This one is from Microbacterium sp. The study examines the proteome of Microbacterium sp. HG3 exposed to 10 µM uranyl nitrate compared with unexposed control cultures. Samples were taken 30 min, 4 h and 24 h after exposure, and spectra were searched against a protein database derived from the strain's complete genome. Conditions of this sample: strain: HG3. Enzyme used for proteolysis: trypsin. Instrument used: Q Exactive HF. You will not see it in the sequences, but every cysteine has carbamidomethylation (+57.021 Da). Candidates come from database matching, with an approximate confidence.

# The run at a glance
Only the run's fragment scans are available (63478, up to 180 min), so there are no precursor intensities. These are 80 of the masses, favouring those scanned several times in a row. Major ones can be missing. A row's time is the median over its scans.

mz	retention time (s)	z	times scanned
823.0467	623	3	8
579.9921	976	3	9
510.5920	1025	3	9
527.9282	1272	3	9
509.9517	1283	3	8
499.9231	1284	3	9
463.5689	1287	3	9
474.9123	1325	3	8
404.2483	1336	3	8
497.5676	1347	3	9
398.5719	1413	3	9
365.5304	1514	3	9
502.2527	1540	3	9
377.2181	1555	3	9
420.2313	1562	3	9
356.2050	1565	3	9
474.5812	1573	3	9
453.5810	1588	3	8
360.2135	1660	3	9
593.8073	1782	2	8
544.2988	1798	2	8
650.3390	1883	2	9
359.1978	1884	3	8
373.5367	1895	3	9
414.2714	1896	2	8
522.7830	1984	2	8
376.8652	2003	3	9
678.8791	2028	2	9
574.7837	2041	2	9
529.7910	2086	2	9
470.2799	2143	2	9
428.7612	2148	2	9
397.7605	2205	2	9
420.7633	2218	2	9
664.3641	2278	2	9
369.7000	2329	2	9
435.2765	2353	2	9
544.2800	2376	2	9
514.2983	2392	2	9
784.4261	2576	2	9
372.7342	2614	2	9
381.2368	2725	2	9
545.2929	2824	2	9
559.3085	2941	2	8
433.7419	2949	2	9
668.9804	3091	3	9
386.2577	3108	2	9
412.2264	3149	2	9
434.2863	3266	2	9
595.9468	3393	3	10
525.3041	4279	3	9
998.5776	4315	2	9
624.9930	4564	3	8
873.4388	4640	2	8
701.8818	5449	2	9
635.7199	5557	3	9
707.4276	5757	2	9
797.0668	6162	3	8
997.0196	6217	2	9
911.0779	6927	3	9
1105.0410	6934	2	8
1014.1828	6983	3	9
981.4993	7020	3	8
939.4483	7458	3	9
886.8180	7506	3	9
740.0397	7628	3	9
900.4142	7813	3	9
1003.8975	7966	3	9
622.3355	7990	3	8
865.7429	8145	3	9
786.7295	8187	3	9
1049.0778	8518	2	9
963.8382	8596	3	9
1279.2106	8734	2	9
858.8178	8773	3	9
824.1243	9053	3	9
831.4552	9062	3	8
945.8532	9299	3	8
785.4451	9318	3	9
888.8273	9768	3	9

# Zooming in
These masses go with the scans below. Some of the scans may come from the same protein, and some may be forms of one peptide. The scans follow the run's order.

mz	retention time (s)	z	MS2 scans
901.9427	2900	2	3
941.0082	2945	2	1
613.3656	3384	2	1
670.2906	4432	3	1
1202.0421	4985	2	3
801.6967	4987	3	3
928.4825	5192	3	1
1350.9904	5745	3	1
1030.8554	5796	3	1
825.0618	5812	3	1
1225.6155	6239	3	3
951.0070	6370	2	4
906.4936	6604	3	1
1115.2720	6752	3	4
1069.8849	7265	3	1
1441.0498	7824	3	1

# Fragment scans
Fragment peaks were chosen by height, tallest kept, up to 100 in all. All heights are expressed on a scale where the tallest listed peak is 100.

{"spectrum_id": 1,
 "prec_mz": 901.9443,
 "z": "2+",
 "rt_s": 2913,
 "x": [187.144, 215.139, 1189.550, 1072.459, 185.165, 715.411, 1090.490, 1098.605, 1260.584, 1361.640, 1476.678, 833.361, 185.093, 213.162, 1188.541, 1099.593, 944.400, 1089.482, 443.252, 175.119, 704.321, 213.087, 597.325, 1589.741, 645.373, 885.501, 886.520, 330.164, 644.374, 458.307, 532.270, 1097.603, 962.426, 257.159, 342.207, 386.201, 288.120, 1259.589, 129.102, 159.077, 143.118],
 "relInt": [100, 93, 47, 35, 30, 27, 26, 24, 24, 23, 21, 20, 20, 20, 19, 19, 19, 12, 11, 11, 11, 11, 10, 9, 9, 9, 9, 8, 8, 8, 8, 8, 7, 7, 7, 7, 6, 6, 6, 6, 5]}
First choice: TLLDTAVQQEGDEQQK
Posterior probability: 0.99
Competing matches: n/a
Source protein: ABC transporter substrate-binding protein (MLI01_02740, A0A4Y4B3E1, Microbacterium maritypicum)
Fragment assignments: a2 at 187.144 | b2 at 215.139 | y9-17 at 1072.459 | y7 at 833.361 | y10 at 1188.541 | y8-17 at 944.400 | y9 at 1089.482 | b4 at 443.252 | y6 at 704.321 | b6-18 at 597.325 | internal LDT at 330.164 | y4 at 532.270 | y2-18 at 257.159 | y3-17 at 386.201 | internal DTA at 288.120 | y11 at 1259.589 | y1-18 at 129.102

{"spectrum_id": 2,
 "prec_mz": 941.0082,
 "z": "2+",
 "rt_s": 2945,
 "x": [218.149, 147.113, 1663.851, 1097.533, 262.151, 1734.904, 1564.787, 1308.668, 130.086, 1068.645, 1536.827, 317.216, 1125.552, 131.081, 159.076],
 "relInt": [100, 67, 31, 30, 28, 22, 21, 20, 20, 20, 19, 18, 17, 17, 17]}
First choice: SAEGPELEGVRPAASLVAK
Posterior probability: 0.90
Competing matches: n/a
Fragment assignments: y2 at 218.149 | y1 at 147.113 | b17 at 1663.851 | b18 at 1734.904 | b16 at 1564.787 | y1-17 at 130.086 | y11 at 1068.645 | y3 at 317.216 | b11 at 1125.552 | a2 at 131.081 | b2 at 159.076

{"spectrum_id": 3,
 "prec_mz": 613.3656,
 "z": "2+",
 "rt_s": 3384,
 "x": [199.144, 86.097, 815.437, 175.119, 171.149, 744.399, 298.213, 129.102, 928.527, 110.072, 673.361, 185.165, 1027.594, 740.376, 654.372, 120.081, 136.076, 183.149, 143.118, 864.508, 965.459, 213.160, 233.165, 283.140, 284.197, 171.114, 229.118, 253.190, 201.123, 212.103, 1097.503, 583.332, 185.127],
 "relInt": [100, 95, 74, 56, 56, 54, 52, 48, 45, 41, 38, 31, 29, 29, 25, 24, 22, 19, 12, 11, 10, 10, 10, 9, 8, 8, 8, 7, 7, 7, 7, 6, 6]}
First choice: VVVIAAGGGLVDR
Posterior probability: 0.99
Competing matches: n/a
Fragment assignments: b2 at 199.144 | Imm-L/I at 86.097 | y9 at 815.437 | y1 at 175.119 | a2 at 171.149 | y8 at 744.399 | b3 at 298.213 | y10 at 928.527 | y7 at 673.361 | internal VI-28 at 185.165 | y11 at 1027.594 | internal GL-28 at 143.118 | internal VI at 213.160 | internal VIA at 284.197 | internal GL at 171.114 | internal IA at 185.127

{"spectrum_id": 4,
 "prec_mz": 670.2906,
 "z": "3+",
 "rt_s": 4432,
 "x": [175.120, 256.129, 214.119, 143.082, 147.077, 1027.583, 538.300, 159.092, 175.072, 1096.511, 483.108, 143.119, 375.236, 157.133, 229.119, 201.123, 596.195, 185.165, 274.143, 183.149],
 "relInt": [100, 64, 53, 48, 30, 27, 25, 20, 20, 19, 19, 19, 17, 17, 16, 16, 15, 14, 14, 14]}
First choice: unknown

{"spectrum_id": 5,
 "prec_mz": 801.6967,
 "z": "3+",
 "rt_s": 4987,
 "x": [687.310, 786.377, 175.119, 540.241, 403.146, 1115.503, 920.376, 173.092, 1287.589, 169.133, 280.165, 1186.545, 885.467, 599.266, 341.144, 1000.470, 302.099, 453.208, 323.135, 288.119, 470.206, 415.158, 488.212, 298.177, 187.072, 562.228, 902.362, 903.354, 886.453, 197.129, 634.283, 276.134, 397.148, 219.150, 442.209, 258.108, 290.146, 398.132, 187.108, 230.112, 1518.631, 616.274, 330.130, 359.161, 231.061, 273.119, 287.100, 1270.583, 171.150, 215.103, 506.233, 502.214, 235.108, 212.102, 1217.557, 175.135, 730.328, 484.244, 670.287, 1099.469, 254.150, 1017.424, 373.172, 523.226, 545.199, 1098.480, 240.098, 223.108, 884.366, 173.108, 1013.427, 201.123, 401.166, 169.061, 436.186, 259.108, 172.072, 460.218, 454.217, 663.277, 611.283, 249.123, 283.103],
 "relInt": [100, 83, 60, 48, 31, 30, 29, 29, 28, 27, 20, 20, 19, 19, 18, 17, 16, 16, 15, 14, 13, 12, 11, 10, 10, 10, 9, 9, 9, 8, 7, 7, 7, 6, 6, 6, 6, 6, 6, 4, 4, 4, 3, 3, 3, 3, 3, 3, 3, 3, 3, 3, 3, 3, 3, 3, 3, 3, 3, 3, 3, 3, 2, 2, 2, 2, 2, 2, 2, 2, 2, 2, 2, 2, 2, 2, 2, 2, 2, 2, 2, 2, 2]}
First choice: EGATFQNGDPVTADDVVFSYDR
Posterior probability: 0.99
Competing matches: n/a
Source protein: ABC transporter substrate-binding protein (MLI01_02740, A0A4Y4B3E1, Microbacterium maritypicum)
Fragment assignments: y5 at 687.310 | y6 at 786.377 | y1 at 175.119 | y4 at 540.241 | internal TADD at 403.146 | y9 at 1115.503 | b9 at 920.376 | internal AT at 173.092 | y11 at 1287.589 | internal PV-28 at 169.133 | internal PVT-18 at 280.165 | y10 at 1186.545 | internal PVTADD at 599.266 | b4-18 at 341.144 | y8 at 1000.470 | internal ADD at 302.099 | y3 at 453.208 | internal TAD at 288.119 | internal QNGD at 415.158 | b5-18 at 488.212 | internal PVT at 298.177 | b2 at 187.072 | b9-18 at 902.362 | b9-17 at 903.354 | internal PV at 197.129 | b6 at 634.283 | internal FQ at 276.134 | b3 at 258.108 | y2 at 290.146 | internal DV-28 at 187.108 | a3 at 230.112 | b15 at 1518.631 | b6-18 at 616.274 | internal DDV at 330.130 | b4 at 359.161 | internal DD at 231.061 | y2-17 at 273.119 | internal NGD at 287.100 | b13-18 at 1270.583 | internal DV at 215.103 | internal FS at 235.108 | internal PVTAD at 484.244 | y5-17 at 670.287 | b11-17 at 1099.469 | b10 at 1017.424 | b11-18 at 1098.480 | b3-18 at 240.098 | internal VT at 201.123 | internal ADDV at 401.166 | b2-18 at 169.061 | y3-17 at 436.186 | internal NG at 172.072 | internal TF at 249.123

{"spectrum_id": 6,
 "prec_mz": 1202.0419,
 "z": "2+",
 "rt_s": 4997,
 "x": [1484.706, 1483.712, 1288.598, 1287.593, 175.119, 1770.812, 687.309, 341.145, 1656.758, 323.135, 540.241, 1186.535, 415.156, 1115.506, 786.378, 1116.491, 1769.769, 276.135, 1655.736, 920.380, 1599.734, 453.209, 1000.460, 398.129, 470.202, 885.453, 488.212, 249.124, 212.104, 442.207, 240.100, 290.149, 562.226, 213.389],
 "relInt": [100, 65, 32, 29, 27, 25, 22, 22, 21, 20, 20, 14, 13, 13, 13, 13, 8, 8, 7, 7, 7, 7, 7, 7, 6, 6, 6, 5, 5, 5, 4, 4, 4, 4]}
Same neutral mass as scan 5, in a different charge state and at about the same time. Recurring here: scan 5's y3, y4, y5, y6, y8, y9, y10 and y11.
First choice: EGATFQNGDPVTADDVVFSYDR
Posterior probability: 0.99
Competing matches: n/a
Source protein: ABC transporter substrate-binding protein (MLI01_02740, A0A4Y4B3E1, Microbacterium maritypicum)
Fragment assignments: y13 iso1 at 1484.706 | y13 at 1483.712 | b13 at 1288.598 | y11 at 1287.593 | y1 at 175.119 | y5 at 687.309 | b4-18 at 341.145 | y4 at 540.241 | y10 at 1186.535 | internal QNGD at 415.156 | y9 at 1115.506 | y6 at 786.378 | b11 at 1116.491 | y16 at 1769.769 | internal FQ at 276.135 | y15 at 1655.736 | b9 at 920.380 | y3 at 453.209 | y8 at 1000.460 | y7 at 885.453 | b5-18 at 488.212 | internal TF at 249.124 | b3-18 at 240.100 | y2 at 290.149

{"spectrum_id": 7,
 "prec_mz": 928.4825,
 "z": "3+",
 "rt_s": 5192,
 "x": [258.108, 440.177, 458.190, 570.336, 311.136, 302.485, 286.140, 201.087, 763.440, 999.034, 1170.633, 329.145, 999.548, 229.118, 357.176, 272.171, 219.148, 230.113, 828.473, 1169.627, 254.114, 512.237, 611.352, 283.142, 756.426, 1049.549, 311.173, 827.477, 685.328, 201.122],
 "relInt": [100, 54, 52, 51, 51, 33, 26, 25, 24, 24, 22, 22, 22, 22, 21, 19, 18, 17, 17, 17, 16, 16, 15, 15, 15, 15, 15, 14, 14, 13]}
First choice: EAAGEVQTPLQGPAAASLGVGDRVWFR isolated at M+1
Posterior probability: 0.60
Competing matches: n/a
Fragment assignments: internal AGE at 258.108 | b5-18 at 440.177 | b5 at 458.190 | b4-18 at 311.136 | internal GEV at 286.140 | b2 at 201.087 | y5 at 763.440 | y19(2+) at 999.034 | b4 at 329.145 | internal EVQ at 357.176 | internal AAS at 230.113 | b3-18 at 254.114 | internal QGP at 283.142 | y20(2+) at 1049.549 | internal PAAA at 311.173 | b7 at 685.328

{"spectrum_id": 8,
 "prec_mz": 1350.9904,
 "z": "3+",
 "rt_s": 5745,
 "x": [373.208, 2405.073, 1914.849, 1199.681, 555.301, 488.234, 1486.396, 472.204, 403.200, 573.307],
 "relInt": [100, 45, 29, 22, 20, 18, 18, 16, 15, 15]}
First choice: IIGTGMLGNATPATSFLPETYPN(deam)YHEASTVYTYDPEK isolated at M+1
Posterior probability: 0.55
Competing matches: n/a
Source protein: ABC transporter substrate-binding protein (MLI01_02740, A0A4Y4B3E1, Microbacterium maritypicum), if the peptide is right
Fragment assignments: y3 at 373.208 | y20 at 2405.073 | y16 at 1914.849 | b6-18 at 555.301 | y4 at 488.234 | internal TGML at 403.200 | b6 at 573.307

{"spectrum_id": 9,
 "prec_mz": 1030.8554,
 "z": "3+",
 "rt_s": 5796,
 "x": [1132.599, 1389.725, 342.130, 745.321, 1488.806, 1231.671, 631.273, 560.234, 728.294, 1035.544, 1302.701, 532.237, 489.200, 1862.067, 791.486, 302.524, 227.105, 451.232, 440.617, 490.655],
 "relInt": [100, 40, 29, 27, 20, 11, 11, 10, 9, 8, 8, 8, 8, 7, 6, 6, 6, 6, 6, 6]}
First choice: PEDFAANPVGSGPYSLVSAVPEDKLVFER
Posterior probability: 0.99
Competing matches: n/a
Source protein: ABC transporter substrate-binding protein (MLI01_02740, A0A4Y4B3E1, Microbacterium maritypicum)
Fragment assignments: y9 at 1132.599 | y12 at 1389.725 | b3 at 342.130 | b7 at 745.321 | y13 at 1488.806 | y10 at 1231.671 | b6 at 631.273 | b5 at 560.234 | b7-17 at 728.294 | y8 at 1035.544 | y11 at 1302.701 | a5 at 532.237 | b4 at 489.200 | y6 at 791.486 | b2 at 227.105 | y3 at 451.232

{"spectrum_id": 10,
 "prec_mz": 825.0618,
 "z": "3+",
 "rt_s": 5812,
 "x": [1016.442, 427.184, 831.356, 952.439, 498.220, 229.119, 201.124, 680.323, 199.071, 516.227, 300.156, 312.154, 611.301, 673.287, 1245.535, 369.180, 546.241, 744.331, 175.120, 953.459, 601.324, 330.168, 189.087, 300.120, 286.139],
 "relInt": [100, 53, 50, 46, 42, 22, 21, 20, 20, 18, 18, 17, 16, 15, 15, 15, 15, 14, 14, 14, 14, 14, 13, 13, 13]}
First choice: ESLDAIGIDTTLDIGQSASM(ox)YEK
Posterior probability: 0.90
Competing matches: n/a
Source protein: ABC transporter substrate-binding protein (MLI01_02740, A0A4Y4B3E1, Microbacterium maritypicum)
Fragment assignments: y9 at 1016.442 | b4-18 at 427.184 | y7 at 831.356 | y9-64 at 952.439 | b5-18 at 498.220 | internal LD at 229.119 | internal SL at 201.124 | y6-64 at 680.323 | b2-18 at 199.071 | b5 at 516.227 | internal LDA at 300.156 | b3-18 at 312.154 | b6-18 at 611.301 | y5 at 673.287 | y6 at 744.331 | b3 at 330.168 | a2 at 189.087 | internal GID at 286.139

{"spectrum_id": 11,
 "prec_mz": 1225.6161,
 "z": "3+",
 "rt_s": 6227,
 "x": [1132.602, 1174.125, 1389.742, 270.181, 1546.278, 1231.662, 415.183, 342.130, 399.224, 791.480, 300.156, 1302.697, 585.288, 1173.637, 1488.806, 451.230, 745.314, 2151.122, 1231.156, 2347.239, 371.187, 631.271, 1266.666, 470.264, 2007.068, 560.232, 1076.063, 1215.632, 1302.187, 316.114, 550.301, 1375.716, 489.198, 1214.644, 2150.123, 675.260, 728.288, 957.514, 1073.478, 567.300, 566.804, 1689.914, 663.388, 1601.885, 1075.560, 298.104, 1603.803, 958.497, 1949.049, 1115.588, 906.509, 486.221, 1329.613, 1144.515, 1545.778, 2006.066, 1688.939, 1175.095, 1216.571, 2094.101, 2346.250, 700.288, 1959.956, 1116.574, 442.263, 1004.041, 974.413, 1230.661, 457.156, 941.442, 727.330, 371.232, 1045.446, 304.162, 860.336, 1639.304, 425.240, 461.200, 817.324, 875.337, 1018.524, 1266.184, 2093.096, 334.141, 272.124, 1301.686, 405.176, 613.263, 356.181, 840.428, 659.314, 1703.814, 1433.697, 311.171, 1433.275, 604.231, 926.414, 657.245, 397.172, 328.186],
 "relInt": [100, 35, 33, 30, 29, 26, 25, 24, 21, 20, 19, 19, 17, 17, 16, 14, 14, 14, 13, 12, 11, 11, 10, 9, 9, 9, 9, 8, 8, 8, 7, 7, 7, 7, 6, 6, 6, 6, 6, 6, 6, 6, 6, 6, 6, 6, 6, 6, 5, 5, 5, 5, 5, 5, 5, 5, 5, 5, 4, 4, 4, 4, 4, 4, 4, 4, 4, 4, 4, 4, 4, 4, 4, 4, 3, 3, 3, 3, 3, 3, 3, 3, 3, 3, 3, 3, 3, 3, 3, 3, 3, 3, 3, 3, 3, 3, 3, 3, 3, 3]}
Relative to scan 9, the neutral mass is about 584.28 Da heavier. Shared peaks include that scan's y3, y6, y9, y10, y11, y12 and y13. Moved by the same mass: scan 9's b3 to 926.414 (b9 here), b4 to 1073.478 (b10 here), b5 to 1144.515 (b11 here), b7 to 1329.613 (b13 here).
First choice: AVVEADPEDFAANPVGSGPYSLVSAVPEDKLVFER
Posterior probability: 0.99
Competing matches: n/a
Source protein: ABC transporter substrate-binding protein (MLI01_02740, A0A4Y4B3E1, Microbacterium maritypicum)
Fragment assignments: y9 at 1132.602 | y12 at 1389.742 | b3 at 270.181 | y10 at 1231.662 | internal VEAD at 415.183 | internal DPE at 342.130 | b4 at 399.224 | y6 at 791.480 | internal VEA at 300.156 | y11 at 1302.697 | b6 at 585.288 | y22(2+) at 1173.637 | y13 at 1488.806 | y3 at 451.230 | y20 iso1 at 2151.122 | internal PEDFAA at 631.271 | b5 at 470.264 | y18 iso1 at 2007.068 | y20(2+) iso1 at 1076.063 | y25(2+) iso1 at 1302.187 | internal EAD at 316.114 | y4 at 550.301 | internal PEDF at 489.198 | y10-17 at 1214.644 | y20 at 2150.123 | b10 at 1073.478 | y9(2+) iso1 at 567.300 | y9(2+) at 566.804 | y5 at 663.388 | y14 at 1601.885 | y20(2+) at 1075.560 | internal EAD-18 at 298.104 | b32-18(2+) at 1603.803 | y17 at 1949.049 | y9-17 at 1115.588 | y7 at 906.509 | b13 at 1329.613 | b11 at 1144.515 | y29(2+) at 1545.778 | y18 at 2006.066 | y15 at 1688.939 | y19 iso1 at 2094.101 | y22 at 2346.250 | y21-17(2+) at 1116.574 | y23(2+) at 1230.661 | internal DPED at 457.156 | a4 at 371.232 | y2 at 304.162 | y8-17 at 1018.524 | y24(2+) at 1266.184 | y19 at 2093.096 | internal DFA at 334.141 | y25(2+) at 1301.686 | internal DFAA at 405.176 | internal NPV at 311.171 | b9 at 926.414 | internal VVE at 328.186

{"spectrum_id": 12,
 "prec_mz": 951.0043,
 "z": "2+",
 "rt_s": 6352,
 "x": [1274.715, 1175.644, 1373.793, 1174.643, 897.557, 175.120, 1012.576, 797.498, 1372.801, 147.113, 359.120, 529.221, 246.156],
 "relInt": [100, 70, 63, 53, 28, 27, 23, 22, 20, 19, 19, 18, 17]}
First choice: GDADAVVVYDVPLLVEAR
Posterior probability: 0.90
Competing matches: n/a
Fragment assignments: y10 iso1 at 1175.644 | y10 at 1174.643 | y1 at 175.120 | y7 at 797.498 | y12 at 1372.801 | b4 at 359.120 | b6 at 529.221 | y2 at 246.156

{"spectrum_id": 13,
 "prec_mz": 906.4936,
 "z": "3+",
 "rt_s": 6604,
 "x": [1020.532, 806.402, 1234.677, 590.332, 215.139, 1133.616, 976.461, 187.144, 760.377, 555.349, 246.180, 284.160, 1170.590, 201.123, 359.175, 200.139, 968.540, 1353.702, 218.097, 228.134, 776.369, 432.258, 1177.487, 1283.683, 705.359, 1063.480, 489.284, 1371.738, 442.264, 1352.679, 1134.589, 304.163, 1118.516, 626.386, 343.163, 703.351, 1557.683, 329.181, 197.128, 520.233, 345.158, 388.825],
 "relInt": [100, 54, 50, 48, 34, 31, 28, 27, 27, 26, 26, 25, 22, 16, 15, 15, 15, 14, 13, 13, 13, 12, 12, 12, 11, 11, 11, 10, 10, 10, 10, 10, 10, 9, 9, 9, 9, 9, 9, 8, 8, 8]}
First choice: AKELLADAGVSDLSITLLTTDTGWVK
Posterior probability: 0.99
Competing matches: n/a
Source protein: ABC transporter substrate-binding protein (MLI01_02740, A0A4Y4B3E1, Microbacterium maritypicum)
Fragment assignments: y9 at 1020.532 | y7 at 806.402 | y5 at 590.332 | internal IT at 215.139 | y10 at 1133.616 | internal IT-28 at 187.144 | b5 at 555.349 | y2 at 246.180 | b12 at 1170.590 | internal LS at 201.123 | b2 at 200.139 | b10 at 968.540 | internal AGV at 228.134 | y3 at 432.258 | b13 at 1283.683 | y6 at 705.359 | y4 at 489.284 | b4 at 442.264 | b23-18(2+) at 1134.589 | b6 at 626.386 | internal DAGV at 343.163 | b3 at 329.181 | internal IT-18 at 197.128 | internal TGW at 345.158
Probable second peptide in the scan: NMITGAAQM(ox)DGAILVVAATDGPMAQTR, 3+, precursor 907.11. Ions: b3 at 359.175 | y6 at 703.351 | y7 at 760.377 | y11 at 1118.516 | b12 at 1177.487

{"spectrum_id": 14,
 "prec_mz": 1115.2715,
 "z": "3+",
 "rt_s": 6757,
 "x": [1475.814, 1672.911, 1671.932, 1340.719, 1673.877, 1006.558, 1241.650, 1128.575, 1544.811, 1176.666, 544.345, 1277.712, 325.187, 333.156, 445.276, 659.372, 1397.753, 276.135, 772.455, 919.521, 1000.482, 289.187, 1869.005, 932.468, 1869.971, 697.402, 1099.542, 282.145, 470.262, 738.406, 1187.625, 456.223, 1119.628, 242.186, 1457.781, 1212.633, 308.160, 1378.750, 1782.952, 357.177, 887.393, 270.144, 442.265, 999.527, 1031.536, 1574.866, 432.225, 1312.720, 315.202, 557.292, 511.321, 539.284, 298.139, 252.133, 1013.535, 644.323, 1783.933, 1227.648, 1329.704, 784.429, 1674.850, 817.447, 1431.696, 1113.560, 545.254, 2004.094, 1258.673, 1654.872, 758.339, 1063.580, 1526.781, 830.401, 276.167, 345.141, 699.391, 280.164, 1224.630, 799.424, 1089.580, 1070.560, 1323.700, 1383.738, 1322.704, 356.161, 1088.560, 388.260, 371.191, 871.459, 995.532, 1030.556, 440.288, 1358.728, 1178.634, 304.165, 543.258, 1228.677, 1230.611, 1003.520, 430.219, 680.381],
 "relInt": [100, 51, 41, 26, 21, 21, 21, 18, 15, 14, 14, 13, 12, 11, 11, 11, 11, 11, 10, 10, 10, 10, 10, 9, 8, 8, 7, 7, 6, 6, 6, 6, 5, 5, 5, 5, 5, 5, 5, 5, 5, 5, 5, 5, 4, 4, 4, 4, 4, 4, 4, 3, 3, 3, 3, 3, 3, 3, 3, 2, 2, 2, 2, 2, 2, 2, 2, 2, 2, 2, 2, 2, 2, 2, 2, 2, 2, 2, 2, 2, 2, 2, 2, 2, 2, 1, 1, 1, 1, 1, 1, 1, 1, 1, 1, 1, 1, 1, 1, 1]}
First choice: KLPTAWSSQELVGFQPVPTTGLSFLDVGVAAK
Posterior probability: 0.99
Competing matches: n/a
Source protein: ABC transporter substrate-binding protein (MLI01_02740, A0A4Y4B3E1, Microbacterium maritypicum)
Fragment assignments: y15 at 1475.814 | y17 at 1671.932 | b12 at 1340.719 | y10 at 1006.558 | b11 at 1241.650 | b10 at 1128.575 | b14 at 1544.811 | y12 at 1176.666 | y6 at 544.345 | y13 at 1277.712 | internal QPV at 325.187 | internal GFQ at 333.156 | y5 at 445.276 | y7 at 659.372 | b13 at 1397.753 | internal FQ at 276.135 | y8 at 772.455 | y9 at 919.521 | y3 at 289.187 | b17 at 1869.005 | b6 at 697.402 | internal QELV at 470.262 | y15(2+) at 738.406 | internal PTAW at 456.223 | y11 at 1119.628 | b2 at 242.186 | y15-18 at 1457.781 | y14 at 1378.750 | y18-17 at 1782.952 | internal PTTG at 357.177 | internal PTA at 270.144 | b9 at 999.527 | y16 at 1574.866 | internal VGFQ at 432.225 | a12 at 1312.720 | internal PTTGLS at 557.292 | b5 at 511.321 | internal PTA-18 at 252.133 | b7 at 784.429 | y20 at 2004.094 | b15-18 at 1654.872 | b14-18 at 1526.781 | internal SQE at 345.141 | b11-17 at 1224.630 | b12-17 at 1323.700 | b12-18 at 1322.704 | y4 at 388.260 | internal QEL at 371.191 | b8 at 871.459 | b4 at 440.288 | internal VGF at 304.165 | internal PTAWS at 543.258 | b6-17 at 680.381

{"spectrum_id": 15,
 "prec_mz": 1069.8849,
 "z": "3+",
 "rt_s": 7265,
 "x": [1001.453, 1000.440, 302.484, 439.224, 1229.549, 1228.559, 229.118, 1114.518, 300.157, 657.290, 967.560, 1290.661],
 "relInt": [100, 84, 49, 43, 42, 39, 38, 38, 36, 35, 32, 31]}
First choice: EVAPLIKESLDAIGIDTTLDIGQSASMYEK
Posterior probability: 0.60
Competing matches: n/a
Source protein: ABC transporter substrate-binding protein (MLI01_02740, A0A4Y4B3E1, Microbacterium maritypicum), if the peptide is right
Fragment assignments: y9 at 1000.440 | y3 at 439.224 | y11 at 1228.559 | b2 at 229.118 | b3 at 300.157 | y5 at 657.290 | b9 at 967.560

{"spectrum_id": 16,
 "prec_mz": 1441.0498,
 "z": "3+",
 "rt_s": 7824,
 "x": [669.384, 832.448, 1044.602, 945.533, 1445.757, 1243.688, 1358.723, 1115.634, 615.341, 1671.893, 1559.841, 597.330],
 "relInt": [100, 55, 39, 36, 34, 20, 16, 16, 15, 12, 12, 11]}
First choice: TLLDTAVQQEGDEQQKTWDQAFDLLSDQAVLYPLFHR isolated at M+2
Posterior probability: 0.75
Competing matches: n/a
Source protein: ABC transporter substrate-binding protein (MLI01_02740, A0A4Y4B3E1, Microbacterium maritypicum), if the peptide is right
Fragment assignments: y5 at 669.384 | y6 at 832.448 | y8 at 1044.602 | y7 at 945.533 | y12 at 1445.757 | y10 at 1243.688 | y11 at 1358.723 | y9 at 1115.634 | b6 at 615.341 | b6-18 at 597.330

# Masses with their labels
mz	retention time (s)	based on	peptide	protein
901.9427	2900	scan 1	TLLDTAVQQEGDEQQK	ABC transporter substrate-binding protein (A0A4Y4B3E1)
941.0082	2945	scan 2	SAEGPELEGVRPAASLVAK	-
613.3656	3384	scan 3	VVVIAAGGGLVDR	-
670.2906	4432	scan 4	unknown	-
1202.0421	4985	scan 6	EGATFQNGDPVTADDVVFSYDR	ABC transporter substrate-binding protein (A0A4Y4B3E1)
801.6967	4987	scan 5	EGATFQNGDPVTADDVVFSYDR	ABC transporter substrate-binding protein (A0A4Y4B3E1)
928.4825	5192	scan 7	EAAGEVQTPLQGPAAASLGVGDRVWFR isolated at M+1 (uncertain)	-
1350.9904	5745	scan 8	IIGTGMLGNATPATSFLPETYPN(deam)YHEASTVYTYDPEK isolated at M+1 (uncertain)	ABC transporter substrate-binding protein (A0A4Y4B3E1), if the peptide is right
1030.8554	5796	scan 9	PEDFAANPVGSGPYSLVSAVPEDKLVFER	ABC transporter substrate-binding protein (A0A4Y4B3E1)
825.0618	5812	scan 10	ESLDAIGIDTTLDIGQSASM(ox)YEK	ABC transporter substrate-binding protein (A0A4Y4B3E1)
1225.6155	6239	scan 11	AVVEADPEDFAANPVGSGPYSLVSAVPEDKLVFER	ABC transporter substrate-binding protein (A0A4Y4B3E1)
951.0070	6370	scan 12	GDADAVVVYDVPLLVEAR	-
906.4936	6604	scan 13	AKELLADAGVSDLSITLLTTDTGWVK	ABC transporter substrate-binding protein (A0A4Y4B3E1)
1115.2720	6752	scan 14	KLPTAWSSQELVGFQPVPTTGLSFLDVGVAAK	ABC transporter substrate-binding protein (A0A4Y4B3E1)
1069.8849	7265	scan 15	EVAPLIKESLDAIGIDTTLDIGQSASMYEK (uncertain)	ABC transporter substrate-binding protein (A0A4Y4B3E1), if the peptide is right
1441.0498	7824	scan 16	TLLDTAVQQEGDEQQKTWDQAFDLLSDQAVLYPLFHR isolated at M+2 (uncertain)	ABC transporter substrate-binding protein (A0A4Y4B3E1), if the peptide is right

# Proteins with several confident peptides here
- Scans 1, 5, 6, 9, 10, 11, 13 and 14: 7 peptides of ABC transporter substrate-binding protein (MLI01_02740, A0A4Y4B3E1, Microbacterium maritypicum). These scans cover residues 119-140, 192-226, 356-381, 389-411, 464-479 and 501-532 of its 532 residues. Scans 8, 15 and 16 may belong here too.